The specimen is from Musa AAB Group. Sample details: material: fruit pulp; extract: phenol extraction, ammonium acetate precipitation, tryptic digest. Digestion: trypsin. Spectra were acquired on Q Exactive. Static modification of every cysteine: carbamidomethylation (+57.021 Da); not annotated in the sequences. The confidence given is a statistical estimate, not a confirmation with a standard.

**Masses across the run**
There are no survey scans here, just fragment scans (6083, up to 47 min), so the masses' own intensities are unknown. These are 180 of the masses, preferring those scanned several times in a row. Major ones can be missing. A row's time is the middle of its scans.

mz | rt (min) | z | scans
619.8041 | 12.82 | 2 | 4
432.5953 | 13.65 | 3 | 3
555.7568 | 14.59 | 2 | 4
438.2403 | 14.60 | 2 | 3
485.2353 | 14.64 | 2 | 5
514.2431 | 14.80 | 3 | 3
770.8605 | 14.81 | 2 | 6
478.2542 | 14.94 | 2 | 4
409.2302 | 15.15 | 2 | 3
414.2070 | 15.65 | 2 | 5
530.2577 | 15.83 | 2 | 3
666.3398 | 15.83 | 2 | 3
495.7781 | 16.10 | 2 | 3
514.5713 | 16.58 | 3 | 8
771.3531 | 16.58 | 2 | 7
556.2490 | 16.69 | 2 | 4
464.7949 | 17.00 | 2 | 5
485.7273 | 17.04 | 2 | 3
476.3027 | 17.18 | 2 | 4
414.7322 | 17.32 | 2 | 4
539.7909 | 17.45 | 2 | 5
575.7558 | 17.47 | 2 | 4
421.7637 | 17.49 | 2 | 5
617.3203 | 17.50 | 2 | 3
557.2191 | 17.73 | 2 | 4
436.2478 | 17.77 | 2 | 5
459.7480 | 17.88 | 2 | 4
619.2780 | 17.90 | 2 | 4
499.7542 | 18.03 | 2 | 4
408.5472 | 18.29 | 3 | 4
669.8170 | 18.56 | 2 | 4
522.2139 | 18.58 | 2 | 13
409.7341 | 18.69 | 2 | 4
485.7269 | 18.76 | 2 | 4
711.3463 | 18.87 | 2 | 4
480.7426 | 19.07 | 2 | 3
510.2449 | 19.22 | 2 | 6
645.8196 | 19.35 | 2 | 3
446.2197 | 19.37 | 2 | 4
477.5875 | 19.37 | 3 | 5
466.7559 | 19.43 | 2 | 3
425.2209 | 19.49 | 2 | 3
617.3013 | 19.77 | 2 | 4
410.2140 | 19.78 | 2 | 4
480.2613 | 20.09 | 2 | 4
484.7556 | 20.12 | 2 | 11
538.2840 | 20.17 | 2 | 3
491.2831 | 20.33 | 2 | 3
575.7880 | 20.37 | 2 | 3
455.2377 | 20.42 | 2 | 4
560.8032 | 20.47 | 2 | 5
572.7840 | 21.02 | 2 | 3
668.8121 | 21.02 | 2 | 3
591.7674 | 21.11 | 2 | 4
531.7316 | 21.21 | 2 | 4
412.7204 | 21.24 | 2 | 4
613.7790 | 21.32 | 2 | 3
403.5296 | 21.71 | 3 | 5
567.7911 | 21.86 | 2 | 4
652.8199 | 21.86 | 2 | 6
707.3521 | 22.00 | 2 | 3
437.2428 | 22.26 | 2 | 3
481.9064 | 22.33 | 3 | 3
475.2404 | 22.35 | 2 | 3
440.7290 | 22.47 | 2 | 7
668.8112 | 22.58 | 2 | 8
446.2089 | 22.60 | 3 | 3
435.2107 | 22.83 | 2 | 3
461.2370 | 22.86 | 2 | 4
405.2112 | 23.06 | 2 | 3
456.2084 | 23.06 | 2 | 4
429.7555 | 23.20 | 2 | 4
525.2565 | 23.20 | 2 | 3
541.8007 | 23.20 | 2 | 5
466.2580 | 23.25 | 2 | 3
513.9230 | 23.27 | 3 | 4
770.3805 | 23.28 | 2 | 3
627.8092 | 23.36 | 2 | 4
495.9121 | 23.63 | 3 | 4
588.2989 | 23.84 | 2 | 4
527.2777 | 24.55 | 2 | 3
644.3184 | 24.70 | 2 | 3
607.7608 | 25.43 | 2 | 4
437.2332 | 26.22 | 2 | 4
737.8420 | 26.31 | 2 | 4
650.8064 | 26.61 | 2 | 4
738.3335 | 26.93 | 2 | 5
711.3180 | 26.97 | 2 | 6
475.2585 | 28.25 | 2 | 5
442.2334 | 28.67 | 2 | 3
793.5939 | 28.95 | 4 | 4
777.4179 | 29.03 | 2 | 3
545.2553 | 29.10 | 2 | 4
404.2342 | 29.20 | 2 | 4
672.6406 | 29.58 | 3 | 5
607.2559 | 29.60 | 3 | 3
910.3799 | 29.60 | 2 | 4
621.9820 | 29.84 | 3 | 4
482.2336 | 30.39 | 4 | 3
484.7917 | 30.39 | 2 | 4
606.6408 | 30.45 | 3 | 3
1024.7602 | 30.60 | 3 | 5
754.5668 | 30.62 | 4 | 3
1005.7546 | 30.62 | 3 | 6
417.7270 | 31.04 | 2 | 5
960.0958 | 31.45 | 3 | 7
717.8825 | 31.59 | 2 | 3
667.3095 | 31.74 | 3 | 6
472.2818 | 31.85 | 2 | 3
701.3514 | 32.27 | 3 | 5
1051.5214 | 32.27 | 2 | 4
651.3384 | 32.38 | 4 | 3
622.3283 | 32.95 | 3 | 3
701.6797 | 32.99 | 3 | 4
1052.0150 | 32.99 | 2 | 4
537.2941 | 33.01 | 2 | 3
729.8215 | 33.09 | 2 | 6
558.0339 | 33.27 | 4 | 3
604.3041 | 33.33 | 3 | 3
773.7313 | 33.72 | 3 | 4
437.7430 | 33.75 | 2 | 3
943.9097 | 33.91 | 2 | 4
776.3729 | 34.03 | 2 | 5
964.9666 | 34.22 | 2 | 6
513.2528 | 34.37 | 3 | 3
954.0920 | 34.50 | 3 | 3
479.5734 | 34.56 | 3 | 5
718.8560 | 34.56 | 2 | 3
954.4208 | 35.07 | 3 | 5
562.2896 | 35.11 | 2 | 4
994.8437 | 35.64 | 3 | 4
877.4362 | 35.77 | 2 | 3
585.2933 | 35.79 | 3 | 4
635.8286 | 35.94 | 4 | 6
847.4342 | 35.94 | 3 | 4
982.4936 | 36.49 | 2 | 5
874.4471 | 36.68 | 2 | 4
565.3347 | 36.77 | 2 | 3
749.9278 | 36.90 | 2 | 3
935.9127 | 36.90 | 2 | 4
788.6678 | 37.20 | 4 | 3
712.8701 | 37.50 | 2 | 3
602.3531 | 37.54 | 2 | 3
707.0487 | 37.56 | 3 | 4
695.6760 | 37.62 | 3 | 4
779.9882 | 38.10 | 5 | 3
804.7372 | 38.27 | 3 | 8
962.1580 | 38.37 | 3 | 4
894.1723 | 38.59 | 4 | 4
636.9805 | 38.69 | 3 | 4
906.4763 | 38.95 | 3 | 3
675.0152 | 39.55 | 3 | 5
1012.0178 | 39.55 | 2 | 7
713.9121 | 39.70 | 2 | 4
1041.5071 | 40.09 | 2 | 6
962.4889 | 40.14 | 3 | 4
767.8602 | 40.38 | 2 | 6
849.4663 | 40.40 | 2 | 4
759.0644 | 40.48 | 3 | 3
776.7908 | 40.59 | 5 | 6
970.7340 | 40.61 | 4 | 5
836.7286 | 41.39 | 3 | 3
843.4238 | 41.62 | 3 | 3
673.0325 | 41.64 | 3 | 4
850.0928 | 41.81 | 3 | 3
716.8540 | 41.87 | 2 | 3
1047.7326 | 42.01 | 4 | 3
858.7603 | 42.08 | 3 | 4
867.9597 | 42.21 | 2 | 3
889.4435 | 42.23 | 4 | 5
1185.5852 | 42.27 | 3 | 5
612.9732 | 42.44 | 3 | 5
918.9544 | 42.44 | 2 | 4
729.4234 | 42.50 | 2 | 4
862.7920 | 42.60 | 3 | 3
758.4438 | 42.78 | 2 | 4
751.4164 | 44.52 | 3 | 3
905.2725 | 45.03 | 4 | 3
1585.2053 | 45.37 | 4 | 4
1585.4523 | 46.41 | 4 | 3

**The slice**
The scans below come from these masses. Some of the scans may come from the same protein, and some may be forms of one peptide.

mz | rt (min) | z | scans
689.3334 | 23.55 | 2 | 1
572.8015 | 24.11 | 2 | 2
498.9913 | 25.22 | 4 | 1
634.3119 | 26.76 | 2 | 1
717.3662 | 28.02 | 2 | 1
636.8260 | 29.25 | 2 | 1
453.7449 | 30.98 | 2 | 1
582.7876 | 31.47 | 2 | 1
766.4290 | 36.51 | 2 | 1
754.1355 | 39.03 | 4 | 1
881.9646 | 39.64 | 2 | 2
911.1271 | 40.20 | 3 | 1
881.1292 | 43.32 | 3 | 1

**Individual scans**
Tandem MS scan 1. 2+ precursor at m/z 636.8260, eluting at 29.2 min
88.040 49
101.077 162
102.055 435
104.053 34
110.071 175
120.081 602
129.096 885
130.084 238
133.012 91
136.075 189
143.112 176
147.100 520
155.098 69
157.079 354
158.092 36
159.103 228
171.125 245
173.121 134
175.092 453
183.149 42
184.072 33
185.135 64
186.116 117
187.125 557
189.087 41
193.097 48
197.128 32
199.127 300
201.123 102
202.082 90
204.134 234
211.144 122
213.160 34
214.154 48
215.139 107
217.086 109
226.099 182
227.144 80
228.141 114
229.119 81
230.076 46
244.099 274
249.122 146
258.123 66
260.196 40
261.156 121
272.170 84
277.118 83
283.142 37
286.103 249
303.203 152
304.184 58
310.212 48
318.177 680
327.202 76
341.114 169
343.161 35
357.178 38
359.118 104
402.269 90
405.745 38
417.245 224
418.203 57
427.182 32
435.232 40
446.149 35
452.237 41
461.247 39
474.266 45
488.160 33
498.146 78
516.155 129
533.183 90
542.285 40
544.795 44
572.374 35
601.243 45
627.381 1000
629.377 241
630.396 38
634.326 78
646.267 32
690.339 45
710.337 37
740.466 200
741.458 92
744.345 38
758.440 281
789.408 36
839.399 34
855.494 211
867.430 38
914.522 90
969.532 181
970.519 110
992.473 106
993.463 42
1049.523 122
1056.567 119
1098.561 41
Sequences that fit:
- SSENDLPLVGNK (high)
Source protein: 2-Cys peroxiredoxin BAS1, chloroplastic (GSMUA_80150.1, A0A804K8D1, Musa acuminata)
Identified fragments: y6 (627.381), y3 (318.177), immonium E (102.055), b3-H2O (286.103), y1-NH3 (130.084), y4 (417.245), y8 (855.494), y7 (740.466), y9 (969.532), b5-NH3 (516.155), y2 (261.156), int END (359.118), b5 (533.183), immonium D (88.040), int PLV (310.212), int NDL (343.161), int SEND (446.149), b6 (646.267)

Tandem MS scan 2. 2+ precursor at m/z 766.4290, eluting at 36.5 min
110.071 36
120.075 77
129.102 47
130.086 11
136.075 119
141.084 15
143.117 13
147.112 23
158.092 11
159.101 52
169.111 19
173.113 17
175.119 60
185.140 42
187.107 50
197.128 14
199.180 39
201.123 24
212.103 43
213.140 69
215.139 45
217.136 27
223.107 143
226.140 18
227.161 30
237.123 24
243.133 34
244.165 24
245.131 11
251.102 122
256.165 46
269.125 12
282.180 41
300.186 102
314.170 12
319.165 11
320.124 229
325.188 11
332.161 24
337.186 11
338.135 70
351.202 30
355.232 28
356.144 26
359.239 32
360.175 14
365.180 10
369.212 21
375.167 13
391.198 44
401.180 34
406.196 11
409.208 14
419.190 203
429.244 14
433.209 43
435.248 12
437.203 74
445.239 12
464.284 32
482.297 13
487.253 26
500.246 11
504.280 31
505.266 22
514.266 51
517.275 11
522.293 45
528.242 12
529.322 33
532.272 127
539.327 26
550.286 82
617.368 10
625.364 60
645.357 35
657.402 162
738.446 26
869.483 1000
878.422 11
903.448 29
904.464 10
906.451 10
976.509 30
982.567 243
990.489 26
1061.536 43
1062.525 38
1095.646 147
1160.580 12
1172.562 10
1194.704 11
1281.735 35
Sequences that fit:
- SYSVLIPDQGIALR (high)
Source protein: 2-Cys peroxiredoxin BAS1, chloroplastic (GSMUA_80150.1, A0A804K8D1, Musa acuminata)
Identified fragments: y8 (869.483), y9 (982.567), b3-H2O (320.124), b4-H2O (419.190), y6 (657.402), y10 (1095.646), a2 (223.107), b5-H2O (532.272), b2 (251.102), immonium Y (136.075), b5 (550.286), b4 (437.203), b3 (338.135), y1 (175.119), int SV (187.107), a5 (522.293), b6-H2O (645.357), y3 (359.239), int GIAL (355.232), y10-H2O++ (539.327), a4 (409.208), y8++ (435.248), y1-NH3 (158.092)

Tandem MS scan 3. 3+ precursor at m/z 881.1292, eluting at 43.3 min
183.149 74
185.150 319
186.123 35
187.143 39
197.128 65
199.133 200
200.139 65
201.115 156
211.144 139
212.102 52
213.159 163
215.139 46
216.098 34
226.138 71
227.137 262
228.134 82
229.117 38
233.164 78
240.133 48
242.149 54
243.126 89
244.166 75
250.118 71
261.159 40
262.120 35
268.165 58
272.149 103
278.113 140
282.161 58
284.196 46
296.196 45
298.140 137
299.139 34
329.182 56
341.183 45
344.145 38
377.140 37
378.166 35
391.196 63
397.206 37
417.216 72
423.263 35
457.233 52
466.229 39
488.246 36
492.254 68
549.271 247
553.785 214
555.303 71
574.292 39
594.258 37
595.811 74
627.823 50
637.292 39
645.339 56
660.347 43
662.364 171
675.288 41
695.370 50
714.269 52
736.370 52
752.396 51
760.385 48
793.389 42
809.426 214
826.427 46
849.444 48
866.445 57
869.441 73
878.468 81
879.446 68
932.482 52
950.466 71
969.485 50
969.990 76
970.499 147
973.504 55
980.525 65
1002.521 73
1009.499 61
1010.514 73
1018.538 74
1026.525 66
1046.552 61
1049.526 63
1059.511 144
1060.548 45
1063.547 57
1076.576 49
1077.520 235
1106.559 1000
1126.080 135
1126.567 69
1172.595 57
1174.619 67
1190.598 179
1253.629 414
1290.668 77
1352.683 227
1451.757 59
Sequences that fit:
- LVAEAASYGSQLVVFPEAFIGGYPR (high)
Source protein: cyanoalanine nitrilase (GSMUA_346810.1, A0A804K650, Musa acuminata)
Identified fragments: y10 (1106.559), y11 (1253.629), y5 (549.271), b11 (1077.520), y12 (1352.683), y7 (809.426), y10++ (553.785), b12 (1190.598), y6 (662.364), b2 (213.159), b11-H2O (1059.511), int GGY (278.113), int PEA (298.140), int IGG (228.134), y4 (492.254), a11 (1049.526), int IGGY (391.196), y9 (1009.499), y13 (1451.757), b12-H2O (1172.595), int SQL (329.182), y6-NH3 (645.339), b3 (284.196)

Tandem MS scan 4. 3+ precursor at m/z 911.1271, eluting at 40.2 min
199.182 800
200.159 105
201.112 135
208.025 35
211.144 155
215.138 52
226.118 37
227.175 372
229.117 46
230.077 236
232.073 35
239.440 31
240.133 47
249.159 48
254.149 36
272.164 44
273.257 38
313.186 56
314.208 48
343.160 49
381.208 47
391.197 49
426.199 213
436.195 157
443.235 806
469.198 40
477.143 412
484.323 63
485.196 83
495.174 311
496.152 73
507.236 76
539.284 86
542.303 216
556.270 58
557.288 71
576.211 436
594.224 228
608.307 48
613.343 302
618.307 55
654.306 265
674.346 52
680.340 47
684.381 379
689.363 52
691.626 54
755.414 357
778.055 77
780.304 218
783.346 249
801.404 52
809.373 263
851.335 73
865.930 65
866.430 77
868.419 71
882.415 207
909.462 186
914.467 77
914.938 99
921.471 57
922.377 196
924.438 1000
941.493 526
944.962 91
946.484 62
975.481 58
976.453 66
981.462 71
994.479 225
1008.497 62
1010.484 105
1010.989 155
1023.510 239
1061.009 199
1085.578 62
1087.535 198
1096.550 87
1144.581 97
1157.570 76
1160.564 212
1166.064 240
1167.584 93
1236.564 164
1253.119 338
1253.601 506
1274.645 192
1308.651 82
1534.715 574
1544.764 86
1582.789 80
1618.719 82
Sequences that fit:
- IISSPLTMASWGDVIHVPSYESVSR (high)
Source protein: (wild Malaysian banana) hypothetical protein (GSMUA_41370.1, A0A804JVG1, Musa acuminata)
Identified fragments: y8 (924.438), int PLTM (443.235), a2 (199.182), b2 (227.175), y23++ (1253.119), y7-H2O (809.373), y21++ (1166.064), y9 (1023.510), y10 (1160.564), y19++ (1061.009), y18++ iso1 (1010.989), y18++ (1010.484), y17++ (944.962), y14 (1544.764), y15++ iso1 (866.430), y21-NH3++ (1157.570), y15++ (865.930), b3 (314.208)

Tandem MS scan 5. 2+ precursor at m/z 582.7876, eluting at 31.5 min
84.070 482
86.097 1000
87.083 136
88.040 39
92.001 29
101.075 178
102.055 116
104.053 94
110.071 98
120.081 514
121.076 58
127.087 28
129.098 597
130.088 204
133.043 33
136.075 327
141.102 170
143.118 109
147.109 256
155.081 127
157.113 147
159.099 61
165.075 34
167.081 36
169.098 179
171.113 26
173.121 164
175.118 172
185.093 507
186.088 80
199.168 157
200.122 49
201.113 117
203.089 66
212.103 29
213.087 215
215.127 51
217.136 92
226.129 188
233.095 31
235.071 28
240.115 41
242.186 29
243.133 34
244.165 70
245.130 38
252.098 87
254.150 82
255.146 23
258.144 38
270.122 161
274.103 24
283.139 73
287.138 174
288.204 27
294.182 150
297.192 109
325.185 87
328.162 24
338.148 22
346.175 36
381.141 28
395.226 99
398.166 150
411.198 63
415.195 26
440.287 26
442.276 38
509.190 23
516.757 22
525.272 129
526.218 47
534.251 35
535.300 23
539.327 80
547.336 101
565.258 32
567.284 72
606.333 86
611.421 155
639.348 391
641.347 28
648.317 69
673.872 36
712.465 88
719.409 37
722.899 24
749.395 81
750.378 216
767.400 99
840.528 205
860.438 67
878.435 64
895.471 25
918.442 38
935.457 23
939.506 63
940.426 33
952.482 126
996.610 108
Sequences that fit:
- DPGQQPFTFK (high)
Source protein: peptidylprolyl isomerase (GSMUA_257640.1, A0A804J171, Musa acuminata)
Identified fragments: immonium F (120.081), a2 (185.093), y5 (639.348), y6-NH3 (750.378), b2 (213.087), y1-NH3 (130.088), y2 (294.182), b4 (398.166), y9++ (525.272), y8 (952.482), y6 (767.400), y3 (395.226), b3-H2O (252.098), y6-H2O (749.395), int PGQ (283.139), y7-NH3 (878.435), int PGQQ (411.198), b5 (526.218), a1 (88.040), int PFT (346.175), b4-NH3 (381.141), y7 (895.471), int PFT-H2O (328.162), b5-NH3 (509.190), y8-NH3 (935.457), y9-NH3++ (516.757)
Probable second peptide in the scan: APGVQTPIILR (2+, m/z 582.86): b2 (169.098), y1 (175.118), y2 (288.204), b4 (325.185), y5 (611.421), y6 (712.465), y7 (840.528), y9 (996.610)

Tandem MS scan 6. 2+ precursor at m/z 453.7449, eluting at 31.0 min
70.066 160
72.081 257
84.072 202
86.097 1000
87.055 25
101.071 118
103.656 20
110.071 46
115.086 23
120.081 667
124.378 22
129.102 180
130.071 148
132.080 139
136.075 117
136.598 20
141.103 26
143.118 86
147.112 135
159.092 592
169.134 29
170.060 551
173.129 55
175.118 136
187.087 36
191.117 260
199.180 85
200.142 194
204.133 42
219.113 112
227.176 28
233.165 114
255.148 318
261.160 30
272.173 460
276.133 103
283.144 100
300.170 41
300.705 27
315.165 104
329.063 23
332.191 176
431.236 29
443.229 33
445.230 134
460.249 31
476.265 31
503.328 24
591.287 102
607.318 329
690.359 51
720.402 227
Sequences that fit:
- WLFQQGK (high)
Source protein: (wild Malaysian banana) hypothetical protein (GSMUA_278010.1, A0A8D7F4H6, Musa acuminata)
Identified fragments: immonium L/I (86.097), immonium F (120.081), immonium W (159.092), a2 (272.173), y5 (607.318), y6 (720.402), y1-H2O (129.102), y3 (332.191), y1 (147.112), precursor-NH3++ (445.230), immonium Q (101.071), int LF-CO (233.165), y3-NH3 (315.165), int FQ (276.133), y2 (204.133), b2 (300.170), y4 (460.249), int LF (261.160)

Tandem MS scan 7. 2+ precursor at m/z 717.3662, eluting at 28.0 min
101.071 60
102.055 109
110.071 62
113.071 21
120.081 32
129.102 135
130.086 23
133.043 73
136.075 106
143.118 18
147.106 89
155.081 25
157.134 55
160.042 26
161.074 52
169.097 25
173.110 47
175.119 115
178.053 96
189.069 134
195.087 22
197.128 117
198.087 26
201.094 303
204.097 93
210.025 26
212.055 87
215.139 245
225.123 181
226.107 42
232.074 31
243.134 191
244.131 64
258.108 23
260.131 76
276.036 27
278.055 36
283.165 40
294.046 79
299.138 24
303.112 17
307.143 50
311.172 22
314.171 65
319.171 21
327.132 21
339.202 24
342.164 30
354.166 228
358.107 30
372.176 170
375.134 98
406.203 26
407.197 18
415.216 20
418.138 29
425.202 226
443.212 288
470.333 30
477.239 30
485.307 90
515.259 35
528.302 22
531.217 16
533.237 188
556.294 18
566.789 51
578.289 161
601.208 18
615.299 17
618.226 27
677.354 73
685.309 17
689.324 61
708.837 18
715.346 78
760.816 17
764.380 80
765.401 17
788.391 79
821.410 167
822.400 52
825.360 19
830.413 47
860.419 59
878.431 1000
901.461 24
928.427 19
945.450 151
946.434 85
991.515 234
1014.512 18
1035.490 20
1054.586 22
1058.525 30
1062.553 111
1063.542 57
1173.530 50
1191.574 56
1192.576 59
Sequences that fit:
- EIEAIGGSVTASGSR (high)
Source protein: (wild Malaysian banana) hypothetical protein (GSMUA_41370.1, A0A804JVG1, Musa acuminata)
Identified fragments: y10 (878.431), b4 (443.212), a2 (215.139), y11 (991.515), b3-H2O (354.166), b4-H2O (425.202), b2 (243.134), b2-H2O (225.123), b3 (372.176), y9 (821.410), y6 (578.289), y1 (175.119), y12 (1062.553), a1 (102.055), y8 (764.380), y7 (677.354), int IEA (314.171), y10-H2O (860.419), y5 (477.239), y4 (406.203), a5 (528.302), y3 (319.171), a4 (415.216), b5 (556.294)

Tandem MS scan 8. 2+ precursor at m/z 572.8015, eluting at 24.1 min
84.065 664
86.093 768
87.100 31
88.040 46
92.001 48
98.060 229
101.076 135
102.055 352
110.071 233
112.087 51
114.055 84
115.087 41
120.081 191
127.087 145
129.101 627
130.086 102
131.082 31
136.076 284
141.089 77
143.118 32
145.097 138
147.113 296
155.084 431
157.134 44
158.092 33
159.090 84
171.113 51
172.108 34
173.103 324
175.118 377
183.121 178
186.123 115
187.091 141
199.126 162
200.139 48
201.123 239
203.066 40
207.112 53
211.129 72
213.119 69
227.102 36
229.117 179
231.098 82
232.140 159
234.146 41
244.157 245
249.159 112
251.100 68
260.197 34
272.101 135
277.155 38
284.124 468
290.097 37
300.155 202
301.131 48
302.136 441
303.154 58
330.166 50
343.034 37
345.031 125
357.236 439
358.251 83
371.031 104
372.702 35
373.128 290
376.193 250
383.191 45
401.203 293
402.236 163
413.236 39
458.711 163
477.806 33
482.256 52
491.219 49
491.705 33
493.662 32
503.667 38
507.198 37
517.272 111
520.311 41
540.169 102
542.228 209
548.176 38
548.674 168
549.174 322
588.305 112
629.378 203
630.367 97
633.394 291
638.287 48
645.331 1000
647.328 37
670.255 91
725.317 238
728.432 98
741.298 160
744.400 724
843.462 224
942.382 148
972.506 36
Sequences that fit:
- ATEVVGADVQR (high)
Source protein: (wild Malaysian banana) hypothetical protein (GSMUA_340400.1, A0A8D6ZIV1, Musa acuminata)
Identified fragments: y6 (645.331), y7 (744.400), b3-H2O (284.124), b3 (302.136), b2-H2O (155.084), y1 (175.118), immonium E (102.055), b4 (401.203), y8 (843.462), a2 (145.097), y5 (588.305), y4 (517.272), b5-H2O (482.256), immonium R-NH3 (112.087), int TEV (330.166), immonium D (88.040), b4-H2O (383.191), y8-H2O++ (413.236), y9 (972.506), y7++ (372.702), y1-NH3 (158.092)

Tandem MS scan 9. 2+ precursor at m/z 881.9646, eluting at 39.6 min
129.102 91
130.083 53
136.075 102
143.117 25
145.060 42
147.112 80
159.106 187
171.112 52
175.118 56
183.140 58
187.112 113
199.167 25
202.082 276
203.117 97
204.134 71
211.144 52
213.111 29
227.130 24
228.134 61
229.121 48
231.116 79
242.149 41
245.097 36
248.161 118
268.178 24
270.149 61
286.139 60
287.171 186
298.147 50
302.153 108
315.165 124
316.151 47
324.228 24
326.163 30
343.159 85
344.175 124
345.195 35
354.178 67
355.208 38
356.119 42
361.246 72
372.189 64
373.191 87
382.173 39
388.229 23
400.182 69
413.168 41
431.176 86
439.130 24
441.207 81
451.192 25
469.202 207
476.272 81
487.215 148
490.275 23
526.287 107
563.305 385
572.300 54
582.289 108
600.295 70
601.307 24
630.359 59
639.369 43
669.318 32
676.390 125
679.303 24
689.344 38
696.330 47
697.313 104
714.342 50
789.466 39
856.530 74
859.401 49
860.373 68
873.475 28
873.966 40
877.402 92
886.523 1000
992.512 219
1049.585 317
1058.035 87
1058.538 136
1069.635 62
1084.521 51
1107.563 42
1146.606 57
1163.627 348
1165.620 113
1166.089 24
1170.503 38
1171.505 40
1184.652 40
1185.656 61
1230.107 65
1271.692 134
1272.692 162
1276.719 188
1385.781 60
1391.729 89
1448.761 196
Sequences that fit:
- SGGLGDLNYPLISDITK (high)
Source protein: a variant or close relative of 2-Cys peroxiredoxin BAS1, chloroplastic (GSMUA_80150.1, A0A804K8D1, Musa acuminata)
Identified fragments: y8 (886.523), y5 (563.305), y10 (1163.627), y9 (1049.585), b3 (202.082), b6-H2O (469.202), y13 (1448.761), y11 (1276.719), a4 (287.171), b6 (487.215), y6 (676.390), b4 (315.165), y2 (248.161), b7-H2O (582.289), int PLISD (526.287), b8-NH3 (697.313), immonium Y (136.075), b9 (877.402), y1-H2O (129.102), y12 (1391.729), int DLN (343.159), y4 (476.272), y1 (147.112), y3 (361.246), b7 (600.295), int GDLN (400.182), b9-NH3 (860.373), b5-H2O (354.178), b5 (372.189), int LN (228.134), int LGD (286.139), y10-NH3 (1146.606), a7 (572.300), int PL (211.144), int GL (171.112), b8 (714.342), b9-H2O (859.401), int ISD (316.151), b8-H2O (696.330), int PLISDI (639.369), b2 (145.060), y7 (789.466), int GL-CO (143.117), int PLI (324.228)

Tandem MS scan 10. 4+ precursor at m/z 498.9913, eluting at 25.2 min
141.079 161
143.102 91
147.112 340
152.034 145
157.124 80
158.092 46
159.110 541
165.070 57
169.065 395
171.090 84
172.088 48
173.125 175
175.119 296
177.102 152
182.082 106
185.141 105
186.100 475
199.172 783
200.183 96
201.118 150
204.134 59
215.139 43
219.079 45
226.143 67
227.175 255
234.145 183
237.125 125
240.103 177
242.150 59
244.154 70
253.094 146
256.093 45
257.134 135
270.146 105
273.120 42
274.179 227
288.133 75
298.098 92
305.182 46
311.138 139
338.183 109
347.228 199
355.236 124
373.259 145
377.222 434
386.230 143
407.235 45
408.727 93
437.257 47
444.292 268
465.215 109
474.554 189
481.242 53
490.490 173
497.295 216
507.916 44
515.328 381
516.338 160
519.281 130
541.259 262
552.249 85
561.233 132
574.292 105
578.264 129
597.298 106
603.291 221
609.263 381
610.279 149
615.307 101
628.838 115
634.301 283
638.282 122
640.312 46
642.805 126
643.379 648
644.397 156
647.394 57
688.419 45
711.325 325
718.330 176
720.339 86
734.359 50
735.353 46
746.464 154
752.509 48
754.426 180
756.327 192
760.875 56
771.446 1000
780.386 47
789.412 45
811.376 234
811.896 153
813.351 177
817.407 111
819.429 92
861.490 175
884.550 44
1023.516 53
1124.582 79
Sequences that fit:
- GQSVTVHCTGFGKDGDLSK (high)
Source protein: peptidylprolyl isomerase (GSMUA_257640.1, A0A804J171, Musa acuminata)
Identified fragments: y1 (147.112), y13++ (711.325), y6 (634.301), y15+++ (541.259), y15++ (811.376), y17+++ (603.291), y3 (347.228), y13+++ (474.554), y2 (234.145), y5 (519.281), y12++ (642.805), y16+++ (574.292), y8 (819.429), y14++ (760.875), y10 (1023.516), a2 (158.092), b3-NH3 (256.093), b3 (273.120)

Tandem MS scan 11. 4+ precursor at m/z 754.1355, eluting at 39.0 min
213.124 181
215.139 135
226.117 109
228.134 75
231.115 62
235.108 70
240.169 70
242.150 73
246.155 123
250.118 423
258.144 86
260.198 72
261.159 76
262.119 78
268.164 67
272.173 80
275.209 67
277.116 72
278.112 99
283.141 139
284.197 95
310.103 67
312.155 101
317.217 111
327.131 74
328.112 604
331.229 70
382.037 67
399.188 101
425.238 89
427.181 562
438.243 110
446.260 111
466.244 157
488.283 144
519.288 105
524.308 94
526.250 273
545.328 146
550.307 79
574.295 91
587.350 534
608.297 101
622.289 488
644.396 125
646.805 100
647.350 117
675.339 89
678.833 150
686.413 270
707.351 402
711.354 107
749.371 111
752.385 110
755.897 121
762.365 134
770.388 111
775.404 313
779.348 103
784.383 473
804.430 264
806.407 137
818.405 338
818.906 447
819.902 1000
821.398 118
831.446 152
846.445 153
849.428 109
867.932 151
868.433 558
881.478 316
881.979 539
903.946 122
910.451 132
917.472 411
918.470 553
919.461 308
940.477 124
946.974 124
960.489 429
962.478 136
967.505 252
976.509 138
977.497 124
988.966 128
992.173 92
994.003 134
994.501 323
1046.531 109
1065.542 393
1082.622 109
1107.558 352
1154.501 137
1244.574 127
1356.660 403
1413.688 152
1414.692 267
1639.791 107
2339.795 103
Sequences that fit: unknown

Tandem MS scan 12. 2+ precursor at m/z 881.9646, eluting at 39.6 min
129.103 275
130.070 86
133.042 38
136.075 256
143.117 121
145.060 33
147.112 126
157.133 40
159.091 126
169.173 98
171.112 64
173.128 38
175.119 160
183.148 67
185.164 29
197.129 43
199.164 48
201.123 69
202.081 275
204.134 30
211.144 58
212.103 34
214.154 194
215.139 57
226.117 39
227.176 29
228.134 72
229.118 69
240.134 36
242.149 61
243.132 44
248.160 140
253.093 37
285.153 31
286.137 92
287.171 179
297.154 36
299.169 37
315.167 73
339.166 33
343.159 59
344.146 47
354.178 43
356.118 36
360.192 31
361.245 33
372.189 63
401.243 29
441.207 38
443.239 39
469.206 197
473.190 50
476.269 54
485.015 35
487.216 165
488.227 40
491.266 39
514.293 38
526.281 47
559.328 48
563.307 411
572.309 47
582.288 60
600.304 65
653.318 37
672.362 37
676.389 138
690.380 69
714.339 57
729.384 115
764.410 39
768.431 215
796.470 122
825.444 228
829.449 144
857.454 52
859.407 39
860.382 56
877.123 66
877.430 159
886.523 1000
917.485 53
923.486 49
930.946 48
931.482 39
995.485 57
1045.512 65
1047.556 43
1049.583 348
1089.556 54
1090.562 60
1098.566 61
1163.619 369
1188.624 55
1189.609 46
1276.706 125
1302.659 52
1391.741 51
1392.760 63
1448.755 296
The same precursor as scan 9 and at about the same time. Recurring here: scan 9's y5, y6, y8, y9, y10, y11, y12 and y13.
Sequences that fit:
- SGGLGDLNYPLISDITK (high)
Source protein: a variant or close relative of 2-Cys peroxiredoxin BAS1, chloroplastic (GSMUA_80150.1, A0A804K8D1, Musa acuminata)
Identified fragments: y8 (886.523), y5 (563.307), y10 (1163.619), y9 (1049.583), y13 (1448.755), y1-H2O (129.103), b3 (202.081), immonium Y (136.075), b6-H2O (469.206), a4 (287.171), b6 (487.216), y16-H2O++ (829.449), y2 (248.160), y6 (676.389), y1 (147.112), y11 (1276.706), int GL-CO (143.117), int LGD (286.137), b4 (315.167), int LN (228.134), int IS (201.123), int DL (229.118), int PL-CO (183.148), b7 (600.304), int GL (171.112), b5 (372.189), b7-H2O (582.288), int DLN (343.159), int PL (211.144), int IT (215.139), b8 (714.339), b9-NH3 (860.382), y4 (476.269), y12 (1391.741), int IT-H2O (197.129), b5-H2O (354.178), b9-H2O (859.407), int IS-CO (173.128), b4-H2O (297.154), b2 (145.060), y3 (361.245), int GGLG (285.153), int LI (227.176)

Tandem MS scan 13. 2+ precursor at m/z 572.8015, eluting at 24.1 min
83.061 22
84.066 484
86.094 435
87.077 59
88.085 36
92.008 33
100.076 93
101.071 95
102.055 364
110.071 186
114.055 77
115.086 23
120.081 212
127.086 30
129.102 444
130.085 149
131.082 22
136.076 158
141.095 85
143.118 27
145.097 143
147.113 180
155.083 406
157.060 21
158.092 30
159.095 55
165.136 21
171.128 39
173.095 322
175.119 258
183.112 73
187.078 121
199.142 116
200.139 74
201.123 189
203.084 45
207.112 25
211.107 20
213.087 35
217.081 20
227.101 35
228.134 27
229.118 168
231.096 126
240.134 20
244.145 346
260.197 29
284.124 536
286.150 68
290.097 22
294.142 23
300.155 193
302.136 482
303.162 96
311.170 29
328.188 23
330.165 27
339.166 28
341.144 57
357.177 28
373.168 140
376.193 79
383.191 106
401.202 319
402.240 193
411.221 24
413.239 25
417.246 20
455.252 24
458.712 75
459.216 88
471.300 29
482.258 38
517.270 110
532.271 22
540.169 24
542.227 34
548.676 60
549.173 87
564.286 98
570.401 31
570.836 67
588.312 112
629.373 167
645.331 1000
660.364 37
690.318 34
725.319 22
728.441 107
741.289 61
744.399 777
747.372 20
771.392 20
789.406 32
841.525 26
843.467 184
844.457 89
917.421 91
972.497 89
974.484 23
Same precursor as scan 8 and at about the same time. Recurring here: that scan's b4, y1, y4, y5, y6, y7, y8 and y9.
Sequences that fit:
- ATEVVGADVQR (high)
Source protein: (wild Malaysian banana) hypothetical protein (GSMUA_340400.1, A0A8D6ZIV1, Musa acuminata)
Identified fragments: y6 (645.331), y7 (744.399), b3-H2O (284.124), b3 (302.136), b2-H2O (155.083), immonium E (102.055), b2 (173.095), b4 (401.202), y1 (175.119), y3 (402.240), int EV-CO (201.123), y8 (843.467), int EV (229.118), a2 (145.097), int TE (231.096), y5 (588.312), y4 (517.270), b4-H2O (383.191), precursor-NH3++ (564.286), immonium Q (101.071), y9 (972.497), int VQ-CO (200.139), y2-NH3 (286.150), b5-H2O (482.258), int TE-H2O (213.087), y1-NH3 (158.092), int TEV (330.165), int VQ (228.134), y8-H2O++ (413.239), int EVV (328.188), int EV-H2O (211.107)

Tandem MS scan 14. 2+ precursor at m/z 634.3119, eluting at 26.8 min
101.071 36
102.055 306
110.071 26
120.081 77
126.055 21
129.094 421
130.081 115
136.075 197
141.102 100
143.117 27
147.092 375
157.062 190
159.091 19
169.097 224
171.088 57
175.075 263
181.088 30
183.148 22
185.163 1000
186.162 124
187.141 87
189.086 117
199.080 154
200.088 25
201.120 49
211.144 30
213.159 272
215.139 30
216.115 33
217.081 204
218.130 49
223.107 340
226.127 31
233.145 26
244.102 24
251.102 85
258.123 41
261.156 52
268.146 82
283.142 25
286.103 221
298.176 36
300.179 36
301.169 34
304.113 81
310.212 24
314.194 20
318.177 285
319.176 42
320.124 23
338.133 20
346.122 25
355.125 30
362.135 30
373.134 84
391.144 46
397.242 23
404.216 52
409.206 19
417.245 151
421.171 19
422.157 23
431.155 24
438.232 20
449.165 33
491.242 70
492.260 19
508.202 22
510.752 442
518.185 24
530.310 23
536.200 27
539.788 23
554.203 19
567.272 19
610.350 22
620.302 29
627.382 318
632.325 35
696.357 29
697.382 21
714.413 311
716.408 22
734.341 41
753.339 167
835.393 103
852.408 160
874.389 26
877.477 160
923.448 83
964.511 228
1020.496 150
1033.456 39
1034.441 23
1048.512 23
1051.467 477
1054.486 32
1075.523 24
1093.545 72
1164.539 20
Sequences that fit:
- SSESYSPLVGNK (high)
Source protein: a variant or close relative of 2-Cys peroxiredoxin BAS1, chloroplastic (GSMUA_80150.1, A0A804K8D1, Musa acuminata)
Identified fragments: y6 (627.382), y7 (714.413), immonium E (102.055), y3 (318.177), b2 (175.075), y9 (964.511), b3-H2O (286.103), immonium Y (136.075), b2-H2O (157.062), y8 (877.477), y4 (417.245), b4-H2O (373.134), b3 (304.113), y10 (1093.545), y2 (261.156), b4 (391.144), int SPL (298.176), b5-H2O (536.200), int PLV (310.212), int SPLV (397.242), int SYS-H2O (320.124), y6-NH3 (610.350), y7-NH3 (697.382), y6++ (314.194), int SYS (338.133), b5 (554.203)

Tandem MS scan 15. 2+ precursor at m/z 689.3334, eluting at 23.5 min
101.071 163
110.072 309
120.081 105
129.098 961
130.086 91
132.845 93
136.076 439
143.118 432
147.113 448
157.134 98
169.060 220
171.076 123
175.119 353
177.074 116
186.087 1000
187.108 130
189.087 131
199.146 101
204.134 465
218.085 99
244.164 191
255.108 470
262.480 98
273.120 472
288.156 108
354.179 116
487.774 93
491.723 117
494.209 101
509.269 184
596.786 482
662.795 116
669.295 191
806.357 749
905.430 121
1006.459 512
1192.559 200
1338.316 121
Sequences that fit:
- GQSVTVHCTGFGK (high)
Source protein: peptidylprolyl isomerase (GSMUA_257640.1, A0A804J171, Musa acuminata)
Identified fragments: b2 (186.087), y7 (806.357), y9 (1006.459), y11++ (596.786), b3 (273.120), b3-H2O (255.108), y2 (204.134), y1 (147.113), immonium H (110.072), b2-NH3 (169.060), y11 (1192.559), y6 (669.295), y5 (509.269), immonium Q (101.071), y2-NH3 (187.108), y8 (905.430), b4-H2O (354.179), int SVT (288.156), immonium F (120.081), y1-NH3 (130.086)

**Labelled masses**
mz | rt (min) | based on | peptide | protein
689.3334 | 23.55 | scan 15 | GQSVTVHCTGFGK | peptidylprolyl isomerase (A0A804J171)
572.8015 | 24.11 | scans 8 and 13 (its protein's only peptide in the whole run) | ATEVVGADVQR | (wild Malaysian banana) hypothetical protein (A0A8D6ZIV1) (rests on one peptide)
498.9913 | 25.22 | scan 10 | GQSVTVHCTGFGKDGDLSK | peptidylprolyl isomerase (A0A804J171)
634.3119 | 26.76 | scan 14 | SSESYSPLVGNK | a variant or close relative of 2-Cys peroxiredoxin BAS1, chloroplastic (A0A804K8D1)
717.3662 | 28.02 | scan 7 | EIEAIGGSVTASGSR | (wild Malaysian banana) hypothetical protein (A0A804JVG1)
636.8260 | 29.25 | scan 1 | SSENDLPLVGNK | 2-Cys peroxiredoxin BAS1, chloroplastic (A0A804K8D1)
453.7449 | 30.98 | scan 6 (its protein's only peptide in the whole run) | WLFQQGK | (wild Malaysian banana) hypothetical protein (A0A8D7F4H6) (rests on one peptide)
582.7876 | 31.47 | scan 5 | DPGQQPFTFK | peptidylprolyl isomerase (A0A804J171)
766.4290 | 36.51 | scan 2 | SYSVLIPDQGIALR | 2-Cys peroxiredoxin BAS1, chloroplastic (A0A804K8D1)
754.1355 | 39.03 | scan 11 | not assigned | -
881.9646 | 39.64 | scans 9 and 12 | SGGLGDLNYPLISDITK | a variant or close relative of 2-Cys peroxiredoxin BAS1, chloroplastic (A0A804K8D1)
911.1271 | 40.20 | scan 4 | IISSPLTMASWGDVIHVPSYESVSR | (wild Malaysian banana) hypothetical protein (A0A804JVG1)
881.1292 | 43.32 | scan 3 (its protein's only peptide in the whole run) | LVAEAASYGSQLVVFPEAFIGGYPR | cyanoalanine nitrilase (A0A804K650) (rests on one peptide)

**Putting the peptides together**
- Scans 1, 2, 9, 12 and 14: 4 peptides of 2-Cys peroxiredoxin BAS1, chloroplastic (GSMUA_80150.1, A0A804K8D1, Musa acuminata) or of its close relatives.
- Scans 4 and 7: 2 peptides of (wild Malaysian banana) hypothetical protein (GSMUA_41370.1, A0A804JVG1, Musa acuminata). These scans cover residues 142-156 and 478-502 of its 507 residues.
- Scans 5, 10 and 15: 3 peptides of peptidylprolyl isomerase (GSMUA_257640.1, A0A804J171, Musa acuminata). These scans cover residues 19-37 and 44-53 of its 114 residues.